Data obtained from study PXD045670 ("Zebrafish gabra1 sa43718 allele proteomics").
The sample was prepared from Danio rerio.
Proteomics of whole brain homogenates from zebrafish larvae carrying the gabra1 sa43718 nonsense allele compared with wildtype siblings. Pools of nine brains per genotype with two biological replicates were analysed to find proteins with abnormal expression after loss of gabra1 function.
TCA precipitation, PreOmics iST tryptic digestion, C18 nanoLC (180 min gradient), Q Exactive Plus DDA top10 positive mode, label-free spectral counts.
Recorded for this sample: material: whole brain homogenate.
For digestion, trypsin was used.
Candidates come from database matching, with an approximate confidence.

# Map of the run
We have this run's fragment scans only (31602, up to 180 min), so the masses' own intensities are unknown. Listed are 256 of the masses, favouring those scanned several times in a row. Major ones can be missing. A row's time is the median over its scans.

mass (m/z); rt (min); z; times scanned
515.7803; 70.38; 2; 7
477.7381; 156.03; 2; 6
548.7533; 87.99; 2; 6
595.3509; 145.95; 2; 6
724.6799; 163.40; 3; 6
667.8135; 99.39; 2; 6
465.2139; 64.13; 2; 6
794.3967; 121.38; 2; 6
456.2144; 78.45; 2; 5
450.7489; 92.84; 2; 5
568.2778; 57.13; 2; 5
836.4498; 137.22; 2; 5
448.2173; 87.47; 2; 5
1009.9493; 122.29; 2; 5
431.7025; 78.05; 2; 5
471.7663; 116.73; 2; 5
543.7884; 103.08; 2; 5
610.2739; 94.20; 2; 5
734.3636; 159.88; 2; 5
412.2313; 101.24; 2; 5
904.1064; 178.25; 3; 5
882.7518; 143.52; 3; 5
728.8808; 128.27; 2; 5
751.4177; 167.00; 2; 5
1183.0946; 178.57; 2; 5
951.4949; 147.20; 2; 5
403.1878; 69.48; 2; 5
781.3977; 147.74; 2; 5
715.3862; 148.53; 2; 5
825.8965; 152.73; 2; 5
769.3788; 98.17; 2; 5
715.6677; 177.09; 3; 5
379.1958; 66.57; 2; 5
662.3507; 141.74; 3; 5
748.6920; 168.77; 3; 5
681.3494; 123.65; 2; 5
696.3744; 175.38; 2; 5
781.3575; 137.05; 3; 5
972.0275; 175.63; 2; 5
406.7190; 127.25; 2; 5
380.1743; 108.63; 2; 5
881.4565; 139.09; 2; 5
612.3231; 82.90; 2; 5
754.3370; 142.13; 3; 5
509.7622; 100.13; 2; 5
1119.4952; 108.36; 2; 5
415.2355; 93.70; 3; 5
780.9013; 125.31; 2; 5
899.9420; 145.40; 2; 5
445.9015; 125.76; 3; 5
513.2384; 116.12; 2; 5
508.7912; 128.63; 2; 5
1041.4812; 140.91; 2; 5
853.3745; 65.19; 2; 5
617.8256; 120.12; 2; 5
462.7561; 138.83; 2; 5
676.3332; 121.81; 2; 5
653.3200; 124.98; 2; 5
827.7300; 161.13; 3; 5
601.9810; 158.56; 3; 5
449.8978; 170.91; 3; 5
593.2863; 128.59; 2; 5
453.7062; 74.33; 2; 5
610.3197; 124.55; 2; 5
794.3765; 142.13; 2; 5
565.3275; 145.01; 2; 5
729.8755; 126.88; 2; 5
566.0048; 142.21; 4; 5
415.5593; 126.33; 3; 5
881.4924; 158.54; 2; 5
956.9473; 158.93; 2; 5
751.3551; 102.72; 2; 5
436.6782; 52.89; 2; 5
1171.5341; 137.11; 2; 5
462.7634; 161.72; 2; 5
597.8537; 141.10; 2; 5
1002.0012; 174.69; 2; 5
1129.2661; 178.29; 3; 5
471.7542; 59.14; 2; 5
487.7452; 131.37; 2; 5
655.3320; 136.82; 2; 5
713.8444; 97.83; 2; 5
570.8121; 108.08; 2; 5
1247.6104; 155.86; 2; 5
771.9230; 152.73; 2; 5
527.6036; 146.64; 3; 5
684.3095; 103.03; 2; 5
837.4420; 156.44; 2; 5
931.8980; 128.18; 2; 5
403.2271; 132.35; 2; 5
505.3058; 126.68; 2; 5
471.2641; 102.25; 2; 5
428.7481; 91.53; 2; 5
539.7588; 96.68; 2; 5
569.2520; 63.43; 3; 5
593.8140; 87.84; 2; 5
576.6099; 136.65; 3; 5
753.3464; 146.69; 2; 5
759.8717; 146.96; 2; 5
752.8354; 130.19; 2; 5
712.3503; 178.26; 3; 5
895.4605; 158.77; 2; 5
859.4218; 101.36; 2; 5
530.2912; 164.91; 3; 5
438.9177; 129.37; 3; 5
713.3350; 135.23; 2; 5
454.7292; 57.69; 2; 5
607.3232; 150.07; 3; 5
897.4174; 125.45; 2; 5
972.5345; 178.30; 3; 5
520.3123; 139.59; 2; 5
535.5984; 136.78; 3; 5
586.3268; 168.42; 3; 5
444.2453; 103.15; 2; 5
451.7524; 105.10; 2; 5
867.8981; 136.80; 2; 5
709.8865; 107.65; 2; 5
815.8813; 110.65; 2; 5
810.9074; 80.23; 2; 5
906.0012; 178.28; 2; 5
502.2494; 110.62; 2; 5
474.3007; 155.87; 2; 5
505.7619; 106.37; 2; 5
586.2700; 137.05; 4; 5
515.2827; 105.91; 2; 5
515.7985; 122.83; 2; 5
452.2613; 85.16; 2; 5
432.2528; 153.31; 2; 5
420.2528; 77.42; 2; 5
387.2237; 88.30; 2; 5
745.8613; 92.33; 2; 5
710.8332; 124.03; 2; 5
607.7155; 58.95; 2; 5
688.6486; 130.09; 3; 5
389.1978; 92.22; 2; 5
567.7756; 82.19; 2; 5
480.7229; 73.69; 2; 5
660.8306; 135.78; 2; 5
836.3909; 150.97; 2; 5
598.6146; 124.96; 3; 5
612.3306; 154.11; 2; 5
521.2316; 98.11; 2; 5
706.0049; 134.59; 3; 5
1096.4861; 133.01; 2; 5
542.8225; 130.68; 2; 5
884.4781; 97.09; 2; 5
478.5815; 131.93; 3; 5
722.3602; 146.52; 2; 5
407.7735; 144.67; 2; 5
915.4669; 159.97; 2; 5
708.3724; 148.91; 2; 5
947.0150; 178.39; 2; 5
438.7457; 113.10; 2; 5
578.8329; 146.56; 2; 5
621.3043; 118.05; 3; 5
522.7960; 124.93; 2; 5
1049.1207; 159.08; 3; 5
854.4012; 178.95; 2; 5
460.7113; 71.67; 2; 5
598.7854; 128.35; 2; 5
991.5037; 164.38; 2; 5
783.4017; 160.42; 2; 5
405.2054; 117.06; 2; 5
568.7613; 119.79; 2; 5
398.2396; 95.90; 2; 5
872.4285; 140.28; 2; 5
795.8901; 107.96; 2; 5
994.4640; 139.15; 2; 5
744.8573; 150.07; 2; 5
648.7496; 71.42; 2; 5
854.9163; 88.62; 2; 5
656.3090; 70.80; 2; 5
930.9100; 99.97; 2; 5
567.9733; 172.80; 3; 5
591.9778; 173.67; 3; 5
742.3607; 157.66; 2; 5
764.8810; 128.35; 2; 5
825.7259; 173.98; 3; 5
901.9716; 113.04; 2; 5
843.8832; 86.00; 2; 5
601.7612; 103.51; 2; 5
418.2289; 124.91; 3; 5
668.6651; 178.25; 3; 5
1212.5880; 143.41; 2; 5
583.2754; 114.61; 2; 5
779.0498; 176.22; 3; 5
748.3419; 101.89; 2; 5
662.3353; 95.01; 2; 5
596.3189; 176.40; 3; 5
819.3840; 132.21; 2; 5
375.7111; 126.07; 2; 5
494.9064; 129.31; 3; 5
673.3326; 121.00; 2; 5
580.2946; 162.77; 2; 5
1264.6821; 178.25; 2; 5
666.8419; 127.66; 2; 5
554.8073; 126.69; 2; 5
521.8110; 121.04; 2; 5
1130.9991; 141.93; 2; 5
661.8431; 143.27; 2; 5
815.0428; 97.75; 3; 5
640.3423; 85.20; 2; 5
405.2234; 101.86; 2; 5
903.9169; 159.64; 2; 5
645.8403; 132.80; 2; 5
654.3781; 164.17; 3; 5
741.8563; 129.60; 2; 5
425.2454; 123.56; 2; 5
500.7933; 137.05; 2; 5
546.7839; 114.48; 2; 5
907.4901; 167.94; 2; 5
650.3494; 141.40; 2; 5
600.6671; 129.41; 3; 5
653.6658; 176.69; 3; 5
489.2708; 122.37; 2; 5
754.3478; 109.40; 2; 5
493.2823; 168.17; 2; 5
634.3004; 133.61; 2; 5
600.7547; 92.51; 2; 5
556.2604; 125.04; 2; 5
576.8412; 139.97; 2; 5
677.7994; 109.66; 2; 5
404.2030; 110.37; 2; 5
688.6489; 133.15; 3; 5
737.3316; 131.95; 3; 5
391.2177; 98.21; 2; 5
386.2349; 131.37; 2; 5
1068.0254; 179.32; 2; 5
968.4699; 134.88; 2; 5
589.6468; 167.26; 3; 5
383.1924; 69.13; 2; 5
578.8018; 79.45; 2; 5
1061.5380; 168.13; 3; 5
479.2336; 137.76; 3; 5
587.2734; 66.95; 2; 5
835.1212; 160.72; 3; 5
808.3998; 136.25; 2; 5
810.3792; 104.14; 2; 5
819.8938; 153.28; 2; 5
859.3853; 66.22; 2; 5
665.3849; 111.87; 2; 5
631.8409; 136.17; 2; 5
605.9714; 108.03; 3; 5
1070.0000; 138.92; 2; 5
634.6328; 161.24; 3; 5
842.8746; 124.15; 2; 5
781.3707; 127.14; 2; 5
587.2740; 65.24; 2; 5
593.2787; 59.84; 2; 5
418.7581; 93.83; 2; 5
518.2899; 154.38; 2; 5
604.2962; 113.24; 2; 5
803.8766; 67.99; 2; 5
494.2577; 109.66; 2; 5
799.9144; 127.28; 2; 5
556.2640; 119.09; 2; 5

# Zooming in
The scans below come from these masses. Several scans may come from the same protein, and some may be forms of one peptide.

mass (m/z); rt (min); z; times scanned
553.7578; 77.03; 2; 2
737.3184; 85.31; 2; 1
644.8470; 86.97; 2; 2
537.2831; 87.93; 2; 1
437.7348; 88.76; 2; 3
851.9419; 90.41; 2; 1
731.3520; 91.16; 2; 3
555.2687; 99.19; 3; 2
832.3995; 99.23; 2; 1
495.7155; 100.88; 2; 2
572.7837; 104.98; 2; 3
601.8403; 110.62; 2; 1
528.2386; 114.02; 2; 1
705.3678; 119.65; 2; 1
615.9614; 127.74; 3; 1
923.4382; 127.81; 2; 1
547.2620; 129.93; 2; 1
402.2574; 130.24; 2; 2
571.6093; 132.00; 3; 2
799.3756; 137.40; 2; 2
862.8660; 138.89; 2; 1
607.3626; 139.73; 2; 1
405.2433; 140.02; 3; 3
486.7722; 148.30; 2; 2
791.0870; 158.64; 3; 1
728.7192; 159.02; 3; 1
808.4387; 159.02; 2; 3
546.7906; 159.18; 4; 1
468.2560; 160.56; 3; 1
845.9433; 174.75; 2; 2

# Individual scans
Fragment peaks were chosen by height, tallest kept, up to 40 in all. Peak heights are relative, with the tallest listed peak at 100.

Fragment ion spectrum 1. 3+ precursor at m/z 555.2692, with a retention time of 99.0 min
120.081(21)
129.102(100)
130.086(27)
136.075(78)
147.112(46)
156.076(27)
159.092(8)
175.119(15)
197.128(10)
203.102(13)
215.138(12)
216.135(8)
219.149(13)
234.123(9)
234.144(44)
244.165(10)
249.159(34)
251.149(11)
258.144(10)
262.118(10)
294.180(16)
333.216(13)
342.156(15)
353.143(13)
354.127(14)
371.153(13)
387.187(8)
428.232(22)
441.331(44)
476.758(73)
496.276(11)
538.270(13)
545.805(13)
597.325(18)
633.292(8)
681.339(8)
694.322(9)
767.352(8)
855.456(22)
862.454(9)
Proposed peptide: LYKEEM(ox)EQTYVSK
Confidence in the match: 0.99
Source protein: Lamin-B1 isoform X1 (lmnb1, A0AC58GIK1)
Fragment assignments: 129.102 y1-H2O; 136.075 immonium Y; 147.112 y1; 234.144 y2; 249.159 a2; 130.086 y1-NH3; 597.325 y5; 333.216 y3; 496.276 y4; 694.322 y11^2; 216.135 y2-H2O; 387.187 int(KEE)

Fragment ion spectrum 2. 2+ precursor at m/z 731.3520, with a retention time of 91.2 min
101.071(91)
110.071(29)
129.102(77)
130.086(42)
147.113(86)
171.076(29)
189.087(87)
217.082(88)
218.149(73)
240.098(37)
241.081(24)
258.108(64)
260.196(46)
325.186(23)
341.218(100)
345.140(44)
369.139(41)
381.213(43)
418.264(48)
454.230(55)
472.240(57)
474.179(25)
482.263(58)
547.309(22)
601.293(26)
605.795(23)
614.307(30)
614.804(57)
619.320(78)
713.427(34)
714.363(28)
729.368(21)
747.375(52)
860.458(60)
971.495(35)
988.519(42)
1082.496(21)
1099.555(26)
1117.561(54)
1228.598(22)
Proposed peptide: SEQEQLQHTYAK
Confidence in the match: 0.99
Source protein: Lamin-B1 isoform X1 (lmnb1, A0AC58GIK1)
Fragment assignments: 101.071 immonium Q; 217.082 b2; 189.087 a2; 147.113 y1; 619.320 y5; 129.102 y1-H2O; 218.149 y2; 258.108 int(EQ); 860.458 y7; 482.263 y4; 614.804 y10-NH3^2; 1117.561 y9; 747.375 y6; 345.140 b3; 381.213 y3; 988.519 y8; 130.086 y1-NH3; 240.098 int(EQ-H2O); 971.495 y8-NH3; 614.307 y10-H2O^2; 110.071 immonium H; 1099.555 y9-H2O; 474.179 b4; 1228.598 y10-NH3; 729.368 y6-H2O

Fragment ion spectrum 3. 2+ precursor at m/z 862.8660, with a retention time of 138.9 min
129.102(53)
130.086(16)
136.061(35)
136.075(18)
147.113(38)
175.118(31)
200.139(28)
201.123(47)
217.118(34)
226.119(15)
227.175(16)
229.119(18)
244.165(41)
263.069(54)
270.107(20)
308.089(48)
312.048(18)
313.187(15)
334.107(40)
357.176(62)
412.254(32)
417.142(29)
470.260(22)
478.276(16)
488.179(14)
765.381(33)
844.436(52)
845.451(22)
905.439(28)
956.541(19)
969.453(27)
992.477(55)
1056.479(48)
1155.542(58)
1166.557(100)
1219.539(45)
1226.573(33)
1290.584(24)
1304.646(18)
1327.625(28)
Proposed peptide: M(ox)DATAYSGM(ox)ASEFGVR
Confidence in the match: 0.99
Source protein: Protein disulfide-isomerase TMX3 isoform X2 (tmx3b, A0AC58IQI6)
Fragment assignments: 1155.542 y11-CH4SO; 992.477 y10-CH4SO; 263.069 b2; 1056.479 y10; 1219.539 y11; 334.107 b3; 1226.573 y12-CH4SO; 765.381 y7; 175.118 y1; 417.142 b4-H2O; 1327.625 y13-CH4SO; 969.453 y9; 1290.584 y12; 270.107 b3-CH4SO; 136.075 immonium Y; 478.276 y4; 488.179 b5-H2O

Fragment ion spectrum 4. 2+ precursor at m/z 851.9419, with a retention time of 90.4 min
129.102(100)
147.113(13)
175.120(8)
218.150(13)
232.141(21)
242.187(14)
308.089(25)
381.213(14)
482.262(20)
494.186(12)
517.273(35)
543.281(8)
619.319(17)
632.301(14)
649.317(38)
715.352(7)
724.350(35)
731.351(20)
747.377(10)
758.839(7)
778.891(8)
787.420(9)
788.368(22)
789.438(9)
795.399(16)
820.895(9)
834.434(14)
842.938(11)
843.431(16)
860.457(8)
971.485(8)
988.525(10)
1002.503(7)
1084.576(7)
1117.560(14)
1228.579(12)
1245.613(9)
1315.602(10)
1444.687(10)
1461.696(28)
Compared with scan 2, this peptide measures about 241.18 Da heavier. The peaks in common include scan 2's y2, y3, y4, y5, y6, y7, y8 and y9. Shifted by that mass: scan 2's b4 to 715.352 (b6 here).
Proposed peptide: IKSEQEQLQHTYAK
Confidence in the match: 0.99
Source protein: Lamin-B1 isoform X1 (lmnb1, A0AC58GIK1)
Fragment assignments: 129.102 y1-H2O; 1461.696 y12; 482.262 y4; 731.351 y12^2; 619.319 y5; 843.431 b7; 795.399 y13^2; 242.187 b2; 381.213 y3; 1117.560 y9; 147.113 y1; 218.150 y2; 1228.579 y10-NH3; 842.938 prec-H2O^2; 1444.687 y12-NH3; 747.377 y6; 988.525 y8; 1245.613 y10; 860.457 y7; 971.485 y8-NH3; 778.891 b13^2; 1084.576 b9; 715.352 b6

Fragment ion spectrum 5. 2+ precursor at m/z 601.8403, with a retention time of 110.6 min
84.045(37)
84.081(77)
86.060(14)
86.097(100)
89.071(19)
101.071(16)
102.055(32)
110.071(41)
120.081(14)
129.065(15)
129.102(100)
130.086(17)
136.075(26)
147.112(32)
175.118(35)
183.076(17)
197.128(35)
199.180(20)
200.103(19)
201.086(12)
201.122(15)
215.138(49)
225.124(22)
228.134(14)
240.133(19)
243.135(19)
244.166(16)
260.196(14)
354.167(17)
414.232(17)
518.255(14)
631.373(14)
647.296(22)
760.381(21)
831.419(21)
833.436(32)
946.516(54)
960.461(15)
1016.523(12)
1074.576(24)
Proposed peptide: KQLSDETLLR
Confidence in the match: 0.99
Source protein: Lamin-B1 isoform X1 (lmnb1, A0AC58GIK1)
Fragment assignments: 86.097 immonium L/I; 84.081 immonium K-NH3; 946.516 y8; 84.045 immonium E-H2O; 175.118 y1; 102.055 immonium E; 833.436 y7; 1074.576 y9; 240.133 b2-NH3; 101.071 immonium Q; 631.373 y5
Probable second peptide in the scan: ELEALENQEK [z=2] - 147.112 y1; 243.135 b2; 518.255 y4; 647.296 y5; 760.381 y6; 831.419 y7; 960.461 y8

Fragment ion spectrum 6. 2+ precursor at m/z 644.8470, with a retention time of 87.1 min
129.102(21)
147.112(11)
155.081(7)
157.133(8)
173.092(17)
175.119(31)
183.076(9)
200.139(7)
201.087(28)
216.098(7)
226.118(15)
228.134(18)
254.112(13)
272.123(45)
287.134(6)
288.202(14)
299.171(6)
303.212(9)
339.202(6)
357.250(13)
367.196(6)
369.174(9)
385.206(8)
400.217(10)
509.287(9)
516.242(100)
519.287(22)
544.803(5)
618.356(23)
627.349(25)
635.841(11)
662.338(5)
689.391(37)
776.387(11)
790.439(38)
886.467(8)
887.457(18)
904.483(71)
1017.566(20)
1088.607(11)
Proposed peptide: EAALNTAVSERK
Confidence in the match: 0.99
Source protein: Lamin-B1 isoform X1 (lmnb1, A0AC58GIK1)
Fragment assignments: 904.483 y8; 272.123 b3; 790.439 y7; 689.391 y6; 201.087 b2; 618.356 y5; 519.287 y4; 129.102 y1-H2O; 1017.566 y9; 228.134 int(LN); 887.457 y8-NH3; 173.092 a2; 254.112 b3-H2O; 1088.607 y10; 635.841 prec-H2O^2; 147.112 y1; 400.217 int(ALNT); 509.287 y9^2; 303.212 y2; 183.076 b2-H2O; 886.467 y8-H2O; 385.206 b4; 200.139 int(LN-CO); 216.098 int(NT); 287.134 int(NTA); 299.171 int(ALN); 367.196 b4-H2O; 544.803 y10^2

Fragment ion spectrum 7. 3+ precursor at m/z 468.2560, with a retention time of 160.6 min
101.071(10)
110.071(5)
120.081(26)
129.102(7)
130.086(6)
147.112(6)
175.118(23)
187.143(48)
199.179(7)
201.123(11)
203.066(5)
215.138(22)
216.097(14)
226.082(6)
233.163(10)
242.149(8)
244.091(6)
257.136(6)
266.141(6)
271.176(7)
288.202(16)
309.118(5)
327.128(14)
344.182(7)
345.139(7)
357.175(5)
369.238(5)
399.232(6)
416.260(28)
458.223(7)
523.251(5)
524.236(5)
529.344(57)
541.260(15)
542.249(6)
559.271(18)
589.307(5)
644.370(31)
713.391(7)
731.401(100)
Proposed peptide: TLENTLSDLQIR
Confidence in the match: 0.99
Source protein: Lamin-B1 isoform X1 (lmnb1, A0AC58GIK1)
Fragment assignments: 731.401 y6; 529.344 y4; 187.143 a2; 644.370 y5; 416.260 y3; 175.118 y1; 215.138 b2; 559.271 b5; 288.202 y2; 541.260 b5-H2O; 327.128 int(ENT-H2O); 216.097 int(NT); 201.123 int(LS); 101.071 immonium Q; 242.149 int(LQ); 345.139 int(ENT); 458.223 b4; 713.391 y6-H2O; 271.176 y2-NH3; 344.182 b3; 226.082 int(EN-H2O); 542.249 b5-NH3; 399.232 y3-NH3; 244.091 int(EN); 357.175 int(LEN); 203.066 int(SD)

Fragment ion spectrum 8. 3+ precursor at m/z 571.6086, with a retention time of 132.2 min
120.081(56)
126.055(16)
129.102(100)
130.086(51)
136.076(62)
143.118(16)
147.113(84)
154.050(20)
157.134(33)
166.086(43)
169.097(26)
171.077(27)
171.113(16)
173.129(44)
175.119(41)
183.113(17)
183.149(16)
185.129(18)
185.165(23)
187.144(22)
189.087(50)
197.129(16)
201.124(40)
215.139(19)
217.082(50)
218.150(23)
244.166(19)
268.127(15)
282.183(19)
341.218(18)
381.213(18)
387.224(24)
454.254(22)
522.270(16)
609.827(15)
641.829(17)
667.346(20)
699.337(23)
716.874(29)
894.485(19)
Proposed peptide: SEVDM(ox)LDIRQEYAK
Confidence in the match: 0.99
Source protein: Annexin (anxa11a, B8A4V2)
Fragment assignments: 129.102 y1-H2O; 147.113 y1; 136.076 immonium Y; 130.086 y1-NH3; 189.087 a2; 217.082 b2; 201.124 y2-NH3; 218.150 y2; 699.337 y11^2; 454.254 y7^2; 381.213 y3; 641.829 y10^2; 609.827 y10-CH4SO^2

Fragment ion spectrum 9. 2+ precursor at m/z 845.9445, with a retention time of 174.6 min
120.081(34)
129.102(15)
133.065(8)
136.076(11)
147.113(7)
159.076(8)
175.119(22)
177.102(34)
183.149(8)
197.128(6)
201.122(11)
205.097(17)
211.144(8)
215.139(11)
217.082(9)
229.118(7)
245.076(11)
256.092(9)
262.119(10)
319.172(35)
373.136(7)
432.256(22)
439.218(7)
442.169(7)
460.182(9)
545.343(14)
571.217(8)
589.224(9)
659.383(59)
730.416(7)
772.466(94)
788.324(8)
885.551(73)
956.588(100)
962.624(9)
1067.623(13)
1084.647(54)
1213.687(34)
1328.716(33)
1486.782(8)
Proposed peptide: GFGTDEQAIINLLGSR
Confidence in the match: 0.99
Source protein: Annexin (anxa11a, B8A4V2)
Fragment assignments: 956.588 y9; 772.466 y7; 885.551 y8; 659.383 y6; 1084.647 y10; 319.172 y3; 177.102 a2; 1213.687 y11; 120.081 immonium F; 1328.716 y12; 175.119 y1; 432.256 y4; 205.097 b2; 545.343 y5; 1067.623 y10-NH3; 245.076 int(DE); 262.119 b3; 460.182 b5-H2O; 589.224 b6-H2O; 217.082 int(TD); 1486.782 y14; 159.076 int(GT); 788.324 b8-H2O; 373.136 int(DEQ)

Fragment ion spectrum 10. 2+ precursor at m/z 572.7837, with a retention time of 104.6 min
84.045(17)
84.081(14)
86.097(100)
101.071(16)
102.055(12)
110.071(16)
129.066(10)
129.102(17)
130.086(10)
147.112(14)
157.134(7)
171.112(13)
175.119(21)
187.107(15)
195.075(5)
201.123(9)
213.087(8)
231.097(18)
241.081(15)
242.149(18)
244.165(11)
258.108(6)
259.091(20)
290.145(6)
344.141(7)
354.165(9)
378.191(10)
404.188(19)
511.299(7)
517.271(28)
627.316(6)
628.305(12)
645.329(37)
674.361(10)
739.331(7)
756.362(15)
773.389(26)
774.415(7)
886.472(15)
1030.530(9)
Proposed peptide: EELQQLNDR
Confidence in the match: 0.99
Source protein: Lamin-B1 isoform X1 (lmnb1, A0AC58GIK1)
Fragment assignments: 86.097 immonium L/I; 645.329 y5; 517.271 y4; 773.389 y6; 175.119 y1; 259.091 b2; 404.188 y3; 231.097 a2; 84.045 immonium E-H2O; 101.071 immonium Q; 241.081 b2-H2O; 886.472 y7; 756.362 y6-NH3; 102.055 a1; 378.191 y6-H2O^2; 354.165 b3-H2O; 290.145 y2; 627.316 y5-H2O
Probable second peptide in the scan: IGAEVYHNLK [z=2] - 147.112 y1; 171.112 b2; 242.149 b3; 511.299 y4; 674.361 y5; 1030.530 y9

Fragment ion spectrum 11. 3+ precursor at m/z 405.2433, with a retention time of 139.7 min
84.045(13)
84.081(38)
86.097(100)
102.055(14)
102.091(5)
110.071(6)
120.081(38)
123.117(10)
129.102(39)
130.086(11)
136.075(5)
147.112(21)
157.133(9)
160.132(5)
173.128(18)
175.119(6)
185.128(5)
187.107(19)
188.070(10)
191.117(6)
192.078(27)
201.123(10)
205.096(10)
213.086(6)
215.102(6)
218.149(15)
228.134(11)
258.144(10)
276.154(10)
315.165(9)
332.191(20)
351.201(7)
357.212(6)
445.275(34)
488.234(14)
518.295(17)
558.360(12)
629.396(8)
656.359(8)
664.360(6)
Proposed peptide: LKDVEALLNAK
Confidence in the match: 0.99
Source protein: Lamin-B1 isoform X1 (lmnb1, A0AC58GIK1)
Fragment assignments: 86.097 immonium L/I; 129.102 y1-H2O; 84.081 immonium K-NH3; 445.275 y4; 147.112 y1; 332.191 y3; 187.107 int(DV-CO); 218.149 y2; 102.055 immonium E; 84.045 immonium E-H2O; 558.360 y5; 228.134 int(LN); 130.086 y1-NH3; 201.123 y2-NH3; 315.165 y3-NH3; 157.133 int(AL-CO); 629.396 y6; 656.359 b6; 215.102 int(DV); 357.212 b3; 185.128 int(AL)

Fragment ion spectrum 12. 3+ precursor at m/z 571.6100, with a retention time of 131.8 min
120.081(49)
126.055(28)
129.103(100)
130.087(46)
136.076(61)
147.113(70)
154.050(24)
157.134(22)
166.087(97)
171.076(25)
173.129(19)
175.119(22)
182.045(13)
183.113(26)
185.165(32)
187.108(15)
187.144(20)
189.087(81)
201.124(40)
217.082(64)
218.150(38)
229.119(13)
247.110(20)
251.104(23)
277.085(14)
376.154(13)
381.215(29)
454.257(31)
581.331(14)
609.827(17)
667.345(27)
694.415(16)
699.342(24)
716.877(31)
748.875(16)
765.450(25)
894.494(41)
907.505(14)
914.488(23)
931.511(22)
Same precursor as scan 8 and at about the same time. Shared peaks include scan 8's b2, y1, y2, y3, y7^2 and y11^2.
Proposed peptide: SEVDM(ox)LDIRQEYAK
Confidence in the match: 0.90
Source protein: Annexin (anxa11a, B8A4V2)
Fragment assignments: 129.103 y1-H2O; 189.087 a2; 147.113 y1; 217.082 b2; 136.076 immonium Y; 130.087 y1-NH3; 201.124 y2-NH3; 218.150 y2; 454.257 y7^2; 716.877 y12-CH4SO^2; 381.215 y3; 667.345 y11-CH4SO^2; 699.342 y11^2; 748.875 y12^2; 907.505 y7
Probable second peptide in the scan: VM(ox)EALSLYAK [z=2] - 247.110 b2; 376.154 b3; 581.331 y5; 694.415 y6; 765.450 y7; 894.494 y8

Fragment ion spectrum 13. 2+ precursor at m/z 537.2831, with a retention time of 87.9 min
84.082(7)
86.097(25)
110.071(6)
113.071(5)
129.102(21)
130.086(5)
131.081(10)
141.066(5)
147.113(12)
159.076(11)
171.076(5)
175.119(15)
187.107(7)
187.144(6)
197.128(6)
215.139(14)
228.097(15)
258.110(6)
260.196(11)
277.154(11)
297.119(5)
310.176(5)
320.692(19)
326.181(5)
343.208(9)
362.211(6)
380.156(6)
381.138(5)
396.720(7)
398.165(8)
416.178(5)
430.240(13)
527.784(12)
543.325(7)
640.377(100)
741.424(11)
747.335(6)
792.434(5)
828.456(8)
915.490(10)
Proposed peptide: GTSSTPLSPAR
Confidence in the match: 0.99
Source protein: Lamin-B1 isoform X1 (lmnb1, A0AC58GIK1)
Fragment assignments: 640.377 y6; 86.097 immonium L/I; 320.692 y6^2; 175.119 y1; 228.097 b3-H2O; 430.240 y4; 159.076 b2; 741.424 y7; 131.081 a2; 915.490 y9; 343.208 y3; 828.456 y8; 543.325 y5; 362.211 y7-H2O^2; 141.066 b2-H2O; 416.178 b5-H2O; 326.181 y3-NH3

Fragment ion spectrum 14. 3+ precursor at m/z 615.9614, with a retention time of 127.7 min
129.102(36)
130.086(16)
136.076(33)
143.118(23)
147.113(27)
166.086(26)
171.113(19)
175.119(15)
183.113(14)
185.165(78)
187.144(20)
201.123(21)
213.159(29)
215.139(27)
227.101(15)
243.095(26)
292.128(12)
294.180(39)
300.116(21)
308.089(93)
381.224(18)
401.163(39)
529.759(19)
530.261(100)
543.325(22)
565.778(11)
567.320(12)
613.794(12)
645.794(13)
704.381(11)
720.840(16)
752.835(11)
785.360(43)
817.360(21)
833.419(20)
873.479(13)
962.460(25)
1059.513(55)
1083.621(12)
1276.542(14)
Proposed peptide: LVEVDSGRQM(ox)EYEFK
Confidence in the match: 0.90
Source protein: Lamin-B1 isoform X1 (lmnb1, A0AC58GIK1)
Fragment assignments: 185.165 a2; 785.360 y13-CH4SO^2; 294.180 y2; 129.102 y1-H2O; 136.076 immonium Y; 213.159 b2; 147.113 y1; 817.360 y13^2; 130.086 y1-NH3; 720.840 y12-CH4SO^2; 645.794 y10^2; 613.794 y10-CH4SO^2; 752.835 y12^2

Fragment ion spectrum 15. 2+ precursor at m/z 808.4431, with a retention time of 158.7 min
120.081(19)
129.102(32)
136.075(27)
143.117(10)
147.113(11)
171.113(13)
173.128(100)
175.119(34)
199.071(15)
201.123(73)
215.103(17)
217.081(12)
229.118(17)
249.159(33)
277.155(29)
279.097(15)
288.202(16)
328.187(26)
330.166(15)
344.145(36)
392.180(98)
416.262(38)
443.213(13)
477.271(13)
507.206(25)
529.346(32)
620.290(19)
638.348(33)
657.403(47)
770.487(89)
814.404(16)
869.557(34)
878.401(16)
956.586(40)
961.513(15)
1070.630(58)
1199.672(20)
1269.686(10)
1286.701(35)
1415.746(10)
Proposed peptide: SLESENSVLQIQIR
Confidence in the match: 0.90
Source protein: Lamin-B1 isoform X1 (lmnb1, A0AC58GIK1)
Fragment assignments: 173.128 a2; 770.487 y6; 201.123 b2; 1070.630 y9; 657.403 y5; 956.586 y8; 416.262 y3; 1286.701 y11; 869.557 y7; 175.119 y1; 529.346 y4; 1199.672 y10; 288.202 y2; 199.071 int(ES-H2O); 330.166 b3; 217.081 int(ES); 1269.686 y11-NH3; 1415.746 y12

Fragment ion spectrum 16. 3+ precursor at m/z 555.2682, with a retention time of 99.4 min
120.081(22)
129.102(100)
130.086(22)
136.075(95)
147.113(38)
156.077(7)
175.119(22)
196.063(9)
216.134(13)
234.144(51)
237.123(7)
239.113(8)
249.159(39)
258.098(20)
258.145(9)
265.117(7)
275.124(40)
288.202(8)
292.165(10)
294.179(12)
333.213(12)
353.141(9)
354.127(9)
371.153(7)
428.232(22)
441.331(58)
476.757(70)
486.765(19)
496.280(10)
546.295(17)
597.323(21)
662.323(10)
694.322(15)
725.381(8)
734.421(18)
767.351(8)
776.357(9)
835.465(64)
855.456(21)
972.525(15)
Same precursor as scan 1 and at about the same time. Shared peaks include scan 1's y1, y2, y3, y4, y5 and y11^2.
Proposed peptide: LYKEEM(ox)EQTYVSK
Confidence in the match: 0.99
Source protein: Lamin-B1 isoform X1 (lmnb1, A0AC58GIK1)
Fragment assignments: 129.102 y1-H2O; 136.075 immonium Y; 234.144 y2; 249.159 a2; 147.113 y1; 130.086 y1-NH3; 597.323 y5; 694.322 y11^2; 216.134 y2-H2O; 333.213 y3; 496.280 y4; 662.323 y11-CH4SO^2; 725.381 y6

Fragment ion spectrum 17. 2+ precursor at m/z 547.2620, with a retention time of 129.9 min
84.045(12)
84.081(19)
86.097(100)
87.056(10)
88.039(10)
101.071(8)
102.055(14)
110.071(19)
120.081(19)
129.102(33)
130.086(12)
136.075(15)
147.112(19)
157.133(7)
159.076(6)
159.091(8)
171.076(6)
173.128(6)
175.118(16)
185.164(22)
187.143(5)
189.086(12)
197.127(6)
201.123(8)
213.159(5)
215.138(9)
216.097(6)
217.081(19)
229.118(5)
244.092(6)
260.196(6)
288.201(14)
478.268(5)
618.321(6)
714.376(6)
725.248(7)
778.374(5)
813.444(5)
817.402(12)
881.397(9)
Proposed peptide: SEVDM(ox)LDIR
Confidence in the match: 0.99
Source protein: Annexin (anxa11a, B8A4V2)
Fragment assignments: 86.097 immonium L/I; 217.081 b2; 175.118 y1; 288.201 y2; 102.055 immonium E; 84.045 immonium E-H2O; 189.086 a2; 88.039 immonium D; 714.376 y6-CH4SO; 778.374 y6; 813.444 y7-CH4SO

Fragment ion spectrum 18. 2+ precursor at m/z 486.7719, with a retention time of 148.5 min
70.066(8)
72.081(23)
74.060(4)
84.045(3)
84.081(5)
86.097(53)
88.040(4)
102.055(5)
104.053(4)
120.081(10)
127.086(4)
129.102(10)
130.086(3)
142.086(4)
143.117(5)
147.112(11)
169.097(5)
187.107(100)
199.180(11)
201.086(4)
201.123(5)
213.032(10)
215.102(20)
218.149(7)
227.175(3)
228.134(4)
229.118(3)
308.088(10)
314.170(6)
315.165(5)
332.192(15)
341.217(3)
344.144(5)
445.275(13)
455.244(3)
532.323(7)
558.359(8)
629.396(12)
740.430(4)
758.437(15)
Against scan 11, this peptide measures about 241.18 Da lighter. Shared peaks include scan 11's y1, y2, y3, y4, y5 and y6.
Proposed peptide: DVEALLNAK
Confidence in the match: 0.99
Source protein: Lamin-B1 isoform X1 (lmnb1, A0AC58GIK1)
Fragment assignments: 187.107 a2; 86.097 immonium L/I; 72.081 immonium V; 215.102 b2; 332.192 y3; 758.437 y7; 445.275 y4; 629.396 y6; 147.112 y1; 199.180 int(LL-CO); 129.102 y1-H2O; 558.359 y5; 218.149 y2; 314.170 int(EAL); 315.165 y3-NH3; 201.123 y2-NH3; 84.081 immonium K-NH3; 344.144 b3; 102.055 immonium E; 201.086 int(EA); 228.134 int(LN); 88.040 a1; 740.430 y7-H2O; 130.086 y1-NH3; 227.175 int(LL); 84.045 immonium E-H2O; 341.217 int(LLN); 229.118 int(VE)

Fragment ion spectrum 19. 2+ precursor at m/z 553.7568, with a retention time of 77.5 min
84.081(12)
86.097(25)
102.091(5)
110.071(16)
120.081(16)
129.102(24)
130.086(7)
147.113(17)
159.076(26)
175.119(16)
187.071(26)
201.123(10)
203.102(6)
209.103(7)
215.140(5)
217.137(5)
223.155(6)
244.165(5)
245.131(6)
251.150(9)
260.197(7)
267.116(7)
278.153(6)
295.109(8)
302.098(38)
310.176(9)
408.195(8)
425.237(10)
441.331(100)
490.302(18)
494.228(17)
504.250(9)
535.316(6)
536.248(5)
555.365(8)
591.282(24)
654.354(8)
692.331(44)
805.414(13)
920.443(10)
Proposed peptide: DADLTSSQNR
Confidence in the match: 0.99
Source protein: Lamin-B1 isoform X1 (lmnb1, A0AC58GIK1)
Fragment assignments: 692.331 y6; 302.098 b3; 187.071 b2; 159.076 a2; 86.097 immonium L/I; 591.282 y5; 175.119 y1; 805.414 y7; 920.443 y8; 504.250 y4

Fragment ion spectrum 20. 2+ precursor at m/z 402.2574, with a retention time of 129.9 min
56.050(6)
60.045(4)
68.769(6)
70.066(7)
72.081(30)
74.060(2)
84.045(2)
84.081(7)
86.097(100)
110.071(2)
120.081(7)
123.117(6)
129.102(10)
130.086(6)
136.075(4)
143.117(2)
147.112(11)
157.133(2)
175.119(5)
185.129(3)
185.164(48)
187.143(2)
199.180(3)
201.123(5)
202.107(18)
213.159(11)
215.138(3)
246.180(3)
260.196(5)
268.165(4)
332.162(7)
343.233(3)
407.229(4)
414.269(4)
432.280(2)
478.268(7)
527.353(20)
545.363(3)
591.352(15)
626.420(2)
Proposed peptide: LVLAM(ox)LK
Confidence in the match: 0.99
Source protein: Annexin (anxa11a, B8A4V2)
Fragment assignments: 86.097 immonium L/I; 185.164 a2; 72.081 immonium V; 527.353 y5-CH4SO; 591.352 y5; 213.159 b2; 147.112 y1; 129.102 y1-H2O; 84.081 immonium K-NH3; 332.162 int(LAM(ox)); 478.268 y4; 130.086 y1-NH3; 260.196 y2; 407.229 y3; 414.269 y4-CH4SO; 343.233 y3-CH4SO; 185.129 int(LA); 626.420 y6-CH4SO; 157.133 int(LA-CO)

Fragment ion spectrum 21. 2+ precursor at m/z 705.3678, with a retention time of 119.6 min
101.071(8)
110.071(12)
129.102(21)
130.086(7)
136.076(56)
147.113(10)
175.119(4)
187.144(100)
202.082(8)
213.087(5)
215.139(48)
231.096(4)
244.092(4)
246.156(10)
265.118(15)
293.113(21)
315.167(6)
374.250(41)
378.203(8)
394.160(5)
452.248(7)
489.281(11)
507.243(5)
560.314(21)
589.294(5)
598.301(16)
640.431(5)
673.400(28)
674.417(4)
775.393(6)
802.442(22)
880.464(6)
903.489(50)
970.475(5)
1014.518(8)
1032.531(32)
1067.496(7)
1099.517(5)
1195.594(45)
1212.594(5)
Proposed peptide: TLYETELADARK
Confidence in the match: 0.99
Source protein: Lamin-B1 isoform X1 (lmnb1, A0AC58GIK1)
Fragment assignments: 187.144 a2; 136.076 immonium Y; 903.489 y8; 215.139 b2; 1195.594 y10; 374.250 y3; 1032.531 y9; 673.400 y6; 802.442 y7; 293.113 int(YE); 560.314 y5; 129.102 y1-H2O; 598.301 y10^2; 265.118 int(YE-CO); 489.281 y4; 147.113 y1; 378.203 b3; 1014.518 y9-H2O; 452.248 y8^2; 130.086 y1-NH3; 589.294 y10-H2O^2; 394.160 int(YET); 507.243 b4; 213.087 int(ET-H2O); 231.096 int(ET)

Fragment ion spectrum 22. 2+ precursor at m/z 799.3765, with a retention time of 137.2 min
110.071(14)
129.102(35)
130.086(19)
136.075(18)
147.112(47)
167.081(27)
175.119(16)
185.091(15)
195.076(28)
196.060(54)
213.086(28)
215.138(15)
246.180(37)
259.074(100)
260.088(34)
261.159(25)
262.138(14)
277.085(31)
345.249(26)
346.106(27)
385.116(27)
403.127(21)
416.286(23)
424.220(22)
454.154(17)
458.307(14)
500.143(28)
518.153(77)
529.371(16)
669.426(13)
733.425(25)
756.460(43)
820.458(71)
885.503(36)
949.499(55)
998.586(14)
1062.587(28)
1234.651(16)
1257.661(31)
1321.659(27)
Proposed peptide: EM(ox)SGDLESGM(ox)LAVVK
Confidence in the match: 0.99
Source protein: Annexin (anxa11a, B8A4V2)
Fragment assignments: 259.074 b2-H2O; 518.153 b5-H2O; 820.458 y8; 949.499 y9; 147.112 y1; 756.460 y8-CH4SO; 246.180 y2; 885.503 y9-CH4SO; 129.102 y1-H2O; 260.088 int(SGD); 1257.661 y13-CH4SO; 277.085 b2; 1062.587 y10; 213.086 b2-CH4SO; 1321.659 y13; 346.106 b3-H2O; 345.249 y3; 733.425 y7; 416.286 y4; 403.127 b4-H2O; 130.086 y1-NH3; 529.371 y5; 998.586 y10-CH4SO; 669.426 y7-CH4SO

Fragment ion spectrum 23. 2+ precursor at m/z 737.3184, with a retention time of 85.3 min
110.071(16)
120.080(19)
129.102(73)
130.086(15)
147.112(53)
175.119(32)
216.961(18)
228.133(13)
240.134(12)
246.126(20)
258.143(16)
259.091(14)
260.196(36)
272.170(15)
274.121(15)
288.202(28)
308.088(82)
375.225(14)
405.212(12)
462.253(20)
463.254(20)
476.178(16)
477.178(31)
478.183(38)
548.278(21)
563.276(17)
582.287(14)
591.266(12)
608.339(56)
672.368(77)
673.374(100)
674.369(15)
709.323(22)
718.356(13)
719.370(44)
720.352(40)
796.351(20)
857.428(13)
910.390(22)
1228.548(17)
Proposed peptide: LSSEM(ox)NSSSASMAR
Confidence in the match: 0.90
Source protein: Lamin-B1 isoform X1 (lmnb1, A0AC58GIK1)
Fragment assignments: 175.119 y1; 709.323 y7; 910.390 y9; 796.351 y8

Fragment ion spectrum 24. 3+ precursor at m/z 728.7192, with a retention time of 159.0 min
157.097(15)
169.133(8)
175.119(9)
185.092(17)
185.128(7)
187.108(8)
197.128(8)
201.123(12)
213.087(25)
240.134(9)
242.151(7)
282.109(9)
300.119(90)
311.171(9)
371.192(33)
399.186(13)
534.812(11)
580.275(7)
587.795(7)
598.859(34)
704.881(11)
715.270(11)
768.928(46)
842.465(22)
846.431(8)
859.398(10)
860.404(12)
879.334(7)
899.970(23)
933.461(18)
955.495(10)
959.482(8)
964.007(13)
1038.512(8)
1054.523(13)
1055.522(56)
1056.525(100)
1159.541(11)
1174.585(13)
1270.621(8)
Proposed peptide: GSIQDFPGADPLRDAEVLRK
Confidence in the match: 0.90
Source protein: Annexin (anxa11a, B8A4V2)
Fragment assignments: 768.928 y14^2; 598.859 y10^2; 899.970 y16^2; 842.465 y15^2; 964.007 y17^2; 955.495 y17-NH3^2; 240.134 b3-H2O

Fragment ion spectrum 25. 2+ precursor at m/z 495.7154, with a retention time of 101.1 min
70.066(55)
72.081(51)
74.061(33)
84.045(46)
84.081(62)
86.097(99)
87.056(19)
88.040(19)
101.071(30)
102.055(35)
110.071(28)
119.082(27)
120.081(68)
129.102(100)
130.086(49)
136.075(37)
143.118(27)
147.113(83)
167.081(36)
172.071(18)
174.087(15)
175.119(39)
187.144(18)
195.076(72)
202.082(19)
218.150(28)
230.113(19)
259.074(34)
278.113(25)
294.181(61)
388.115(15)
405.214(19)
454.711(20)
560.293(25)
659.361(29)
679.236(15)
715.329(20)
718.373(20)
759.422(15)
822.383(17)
Proposed peptide: QM(ox)EYEFK
Confidence in the match: 0.99
Source protein: Lamin-B1 isoform X1 (lmnb1, A0AC58GIK1)
Fragment assignments: 129.102 y1-H2O; 147.113 y1; 120.081 immonium F; 84.081 immonium K-NH3; 294.181 y2; 130.086 y1-NH3; 84.045 immonium E-H2O; 136.075 immonium Y; 102.055 immonium E; 259.074 b2-NH3; 101.071 a1; 715.329 y5; 405.214 y3-H2O; 388.115 b3-NH3; 679.236 b5-H2O

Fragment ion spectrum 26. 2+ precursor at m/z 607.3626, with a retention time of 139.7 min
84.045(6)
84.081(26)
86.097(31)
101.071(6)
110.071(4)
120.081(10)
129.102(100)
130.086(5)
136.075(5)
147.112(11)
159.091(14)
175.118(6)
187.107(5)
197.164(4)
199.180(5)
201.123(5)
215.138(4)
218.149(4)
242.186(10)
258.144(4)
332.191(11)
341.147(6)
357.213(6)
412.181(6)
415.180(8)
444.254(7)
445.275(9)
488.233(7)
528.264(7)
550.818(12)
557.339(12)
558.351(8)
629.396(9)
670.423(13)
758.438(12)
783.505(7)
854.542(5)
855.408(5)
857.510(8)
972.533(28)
The same neutral mass as scan 11, in a different charge state and at about the same time. Recurring here: scan 11's b3, y1, y2, y3, y4 and y6.
Proposed peptide: LKDVEALLNAK
Confidence in the match: 0.99
Source protein: Lamin-B1 isoform X1 (lmnb1, A0AC58GIK1)
Fragment assignments: 129.102 y1-H2O; 86.097 immonium L/I; 972.533 y9; 84.081 immonium K-NH3; 550.818 y10^2; 758.438 y7; 147.112 y1; 332.191 y3; 242.186 b2; 629.396 y6; 445.275 y4; 857.510 y8; 415.180 int(DVEA); 84.045 immonium E-H2O; 357.213 b3; 201.123 y2-NH3; 130.086 y1-NH3; 218.149 y2

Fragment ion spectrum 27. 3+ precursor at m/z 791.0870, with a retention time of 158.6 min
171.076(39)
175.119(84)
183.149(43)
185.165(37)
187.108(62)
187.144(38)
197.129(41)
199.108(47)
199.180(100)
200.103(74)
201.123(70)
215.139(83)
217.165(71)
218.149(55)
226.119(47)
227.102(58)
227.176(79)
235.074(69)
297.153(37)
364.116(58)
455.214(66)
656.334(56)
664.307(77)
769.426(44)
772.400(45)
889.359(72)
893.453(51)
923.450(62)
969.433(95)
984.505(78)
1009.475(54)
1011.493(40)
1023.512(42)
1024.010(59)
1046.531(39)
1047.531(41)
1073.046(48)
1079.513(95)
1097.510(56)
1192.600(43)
Proposed peptide: LLVSLAQGNRDESENVDISIAK
Confidence in the match: 0.60
Close rivals: other - 0.40
Source protein: Annexin (anxa11a, B8A4V2), if the peptide is right
Fragment assignments: 199.180 a2; 227.176 b2; 201.123 y2-NH3; 923.450 y17^2; 1024.010 y19^2 isotope; 218.149 y2; 1073.046 y20^2; 1023.512 y19^2

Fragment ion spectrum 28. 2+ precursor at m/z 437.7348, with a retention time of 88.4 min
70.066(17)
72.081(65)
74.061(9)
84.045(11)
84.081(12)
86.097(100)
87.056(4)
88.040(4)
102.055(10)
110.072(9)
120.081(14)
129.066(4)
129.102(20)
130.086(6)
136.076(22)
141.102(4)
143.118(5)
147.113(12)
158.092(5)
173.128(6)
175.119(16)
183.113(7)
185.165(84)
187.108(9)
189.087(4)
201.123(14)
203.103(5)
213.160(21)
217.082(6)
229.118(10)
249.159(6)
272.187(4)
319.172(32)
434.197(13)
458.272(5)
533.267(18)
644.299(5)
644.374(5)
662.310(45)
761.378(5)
Proposed peptide: LVEVDSGR
Confidence in the match: 0.99
Source protein: Lamin-B1 isoform X1 (lmnb1, A0AC58GIK1)
Fragment assignments: 86.097 immonium L/I; 185.165 a2; 72.081 immonium V; 662.310 y6; 319.172 y3; 213.160 b2; 533.267 y5; 175.119 y1; 201.123 int(VE-CO); 434.197 y4; 84.045 immonium E-H2O; 102.055 immonium E; 229.118 int(VE); 761.378 y7; 644.299 y6-H2O; 158.092 y1-NH3; 88.040 immonium D

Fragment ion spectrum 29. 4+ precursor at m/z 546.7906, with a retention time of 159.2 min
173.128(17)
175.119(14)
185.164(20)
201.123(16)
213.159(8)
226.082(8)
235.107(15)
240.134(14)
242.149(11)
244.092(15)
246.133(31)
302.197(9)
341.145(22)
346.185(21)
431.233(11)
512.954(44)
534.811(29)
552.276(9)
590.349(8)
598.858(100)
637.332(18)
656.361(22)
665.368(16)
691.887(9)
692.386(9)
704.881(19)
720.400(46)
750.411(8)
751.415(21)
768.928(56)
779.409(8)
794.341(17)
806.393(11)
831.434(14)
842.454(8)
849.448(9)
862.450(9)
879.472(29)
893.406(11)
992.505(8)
The same neutral mass as scan 24, in a different charge state and at about the same time. Recurring here: scan 24's y10^2, y14^2 and y15^2.
Proposed peptide: GSIQDFPGADPLRDAEVLRK
Confidence in the match: 0.90
Source protein: Annexin (anxa11a, B8A4V2)
Fragment assignments: 598.858 y10^2; 768.928 y14^2; 720.400 y13^2; 512.954 y14^3; 341.145 int(PGAD); 244.092 int(GAD); 240.134 b3-H2O; 692.386 y12^2 isotope; 691.887 y12^2; 842.454 y15^2; 590.349 y10-NH3^2

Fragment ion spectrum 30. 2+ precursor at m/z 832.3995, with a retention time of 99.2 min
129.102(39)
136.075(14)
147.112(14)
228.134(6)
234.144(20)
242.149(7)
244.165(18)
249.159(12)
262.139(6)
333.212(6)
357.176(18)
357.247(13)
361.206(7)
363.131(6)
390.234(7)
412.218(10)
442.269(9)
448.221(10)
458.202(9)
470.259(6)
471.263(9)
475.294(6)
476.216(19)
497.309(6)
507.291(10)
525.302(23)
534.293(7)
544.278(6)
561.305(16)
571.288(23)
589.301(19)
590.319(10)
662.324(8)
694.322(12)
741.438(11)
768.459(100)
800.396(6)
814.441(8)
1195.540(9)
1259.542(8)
The same neutral mass as scan 1, at another charge and at about the same time. Shared peaks include that scan's y1, y2, y3 and y11^2.
Proposed peptide: LYKEEM(ox)EQTYVSK
Confidence in the match: 0.99
Source protein: Lamin-B1 isoform X1 (lmnb1, A0AC58GIK1)
Fragment assignments: 129.102 y1-H2O; 234.144 y2; 147.112 y1; 136.075 immonium Y; 694.322 y11^2; 249.159 a2; 1195.540 y10-CH4SO; 1259.542 y10; 662.324 y11-CH4SO^2; 534.293 b4; 800.396 prec-CH4SO^2; 333.212 y3

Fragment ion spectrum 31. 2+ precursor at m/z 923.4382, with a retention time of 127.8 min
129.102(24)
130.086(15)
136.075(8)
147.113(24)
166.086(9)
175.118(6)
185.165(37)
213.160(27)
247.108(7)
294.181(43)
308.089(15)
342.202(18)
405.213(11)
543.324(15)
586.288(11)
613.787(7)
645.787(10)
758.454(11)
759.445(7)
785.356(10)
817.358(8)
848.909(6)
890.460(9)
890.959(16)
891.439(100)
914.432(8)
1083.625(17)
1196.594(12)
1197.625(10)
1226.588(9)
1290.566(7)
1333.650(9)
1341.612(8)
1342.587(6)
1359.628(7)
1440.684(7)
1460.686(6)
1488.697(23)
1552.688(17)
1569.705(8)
Same neutral mass as scan 14, in a different charge state and at about the same time. Shared peaks include that scan's b2, y1, y2, y10^2 and y13^2.
Proposed peptide: LVEVDSGRQM(ox)EYEFK
Confidence in the match: 0.90
Source protein: Lamin-B1 isoform X1 (lmnb1, A0AC58GIK1)
Fragment assignments: 891.439 prec-CH4SO^2; 294.181 y2; 185.165 a2; 213.160 b2; 129.102 y1-H2O; 147.113 y1; 1488.697 b13-CH4SO; 342.202 b3; 1552.688 b13; 130.086 y1-NH3; 1196.594 b11-CH4SO; 586.288 y4; 405.213 y3-H2O; 645.787 y10^2; 785.356 y13-CH4SO^2; 1569.705 y13-CH4SO; 1341.612 y11-CH4SO; 817.358 y13^2; 136.075 immonium Y; 914.432 prec-H2O^2; 1290.566 y10

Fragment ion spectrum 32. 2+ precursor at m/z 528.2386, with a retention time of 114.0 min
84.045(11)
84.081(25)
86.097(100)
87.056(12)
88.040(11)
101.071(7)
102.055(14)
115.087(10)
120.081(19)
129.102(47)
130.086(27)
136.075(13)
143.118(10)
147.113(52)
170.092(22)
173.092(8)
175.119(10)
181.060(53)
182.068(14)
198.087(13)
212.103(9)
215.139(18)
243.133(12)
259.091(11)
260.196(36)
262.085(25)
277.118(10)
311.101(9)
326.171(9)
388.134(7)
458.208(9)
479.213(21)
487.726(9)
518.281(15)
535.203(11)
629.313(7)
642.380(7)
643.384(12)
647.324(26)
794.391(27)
Proposed peptide: NM(ox)FEEEIK
Confidence in the match: 0.99
Source protein: Lamin-B1 isoform X1 (lmnb1, A0AC58GIK1)
Fragment assignments: 86.097 immonium L/I; 147.113 y1; 129.102 y1-H2O; 260.196 y2; 130.086 y1-NH3; 794.391 y6; 647.324 y5; 262.085 b2; 84.081 immonium K-NH3; 120.081 immonium F; 215.139 int(EI-CO); 518.281 y4; 102.055 immonium E; 198.087 b2-CH4SO; 87.056 a1; 243.133 int(EI); 259.091 int(EE); 84.045 immonium E-H2O; 535.203 int(FEEE); 277.118 int(FE); 629.313 y5-H2O; 388.134 int(EEE)

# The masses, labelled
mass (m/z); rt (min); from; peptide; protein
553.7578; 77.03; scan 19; DADLTSSQNR; lmnb1
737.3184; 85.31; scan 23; LSSEM(ox)NSSSASMAR; lmnb1
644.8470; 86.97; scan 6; EAALNTAVSERK; lmnb1
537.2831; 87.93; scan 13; GTSSTPLSPAR; lmnb1
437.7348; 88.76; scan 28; LVEVDSGR; lmnb1
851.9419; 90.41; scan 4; IKSEQEQLQHTYAK; lmnb1
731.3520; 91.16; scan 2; SEQEQLQHTYAK; lmnb1
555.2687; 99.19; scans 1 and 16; LYKEEM(ox)EQTYVSK; lmnb1
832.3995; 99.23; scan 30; LYKEEM(ox)EQTYVSK; lmnb1
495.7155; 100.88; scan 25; QM(ox)EYEFK; lmnb1
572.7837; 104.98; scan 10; EELQQLNDR; lmnb1
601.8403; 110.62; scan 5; KQLSDETLLR; lmnb1
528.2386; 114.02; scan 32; NM(ox)FEEEIK; lmnb1
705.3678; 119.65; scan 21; TLYETELADARK; lmnb1
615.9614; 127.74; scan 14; LVEVDSGRQM(ox)EYEFK; lmnb1
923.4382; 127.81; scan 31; LVEVDSGRQM(ox)EYEFK; lmnb1
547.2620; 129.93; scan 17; SEVDM(ox)LDIR; anxa11a
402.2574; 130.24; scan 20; LVLAM(ox)LK; anxa11a
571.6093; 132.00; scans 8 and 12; SEVDM(ox)LDIRQEYAK; anxa11a
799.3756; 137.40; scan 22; EM(ox)SGDLESGM(ox)LAVVK; anxa11a
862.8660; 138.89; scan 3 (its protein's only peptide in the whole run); M(ox)DATAYSGM(ox)ASEFGVR; tmx3b (rests on one peptide)
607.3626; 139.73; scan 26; LKDVEALLNAK; lmnb1
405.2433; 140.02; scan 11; LKDVEALLNAK; lmnb1
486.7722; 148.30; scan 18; DVEALLNAK; lmnb1
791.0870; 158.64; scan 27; LLVSLAQGNRDESENVDISIAK (uncertain); anxa11a, if the peptide is right
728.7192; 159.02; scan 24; GSIQDFPGADPLRDAEVLRK; anxa11a
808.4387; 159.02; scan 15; SLESENSVLQIQIR; lmnb1
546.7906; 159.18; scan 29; GSIQDFPGADPLRDAEVLRK; anxa11a
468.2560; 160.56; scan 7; TLENTLSDLQIR; lmnb1
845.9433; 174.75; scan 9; GFGTDEQAIINLLGSR; anxa11a

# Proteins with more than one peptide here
- Scans 1, 2, 4, 5, 6, 7, 10, 11, 13, 14, 15, 16, 18, 19, 21, 23, 25, 26, 28, 30, 31 and 32: 18 peptides of Lamin-B1 isoform X1 (lmnb1, A0AC58GIK1). These scans cover residues 17-27, 35-43, 53-66, 81-92, 111-124, 126-170, 183-192, 211-218, 228-242, 260-272 and 278-291 of its 588 residues.
- Scans 8, 9, 12, 17, 20, 22, 24 and 29: 6 peptides of Annexin (anxa11a, B8A4V2). These scans cover residues 213-232, 236-251, 286-292, 434-448 and 483-496 of its 526 residues. Scan 27 may belong here too.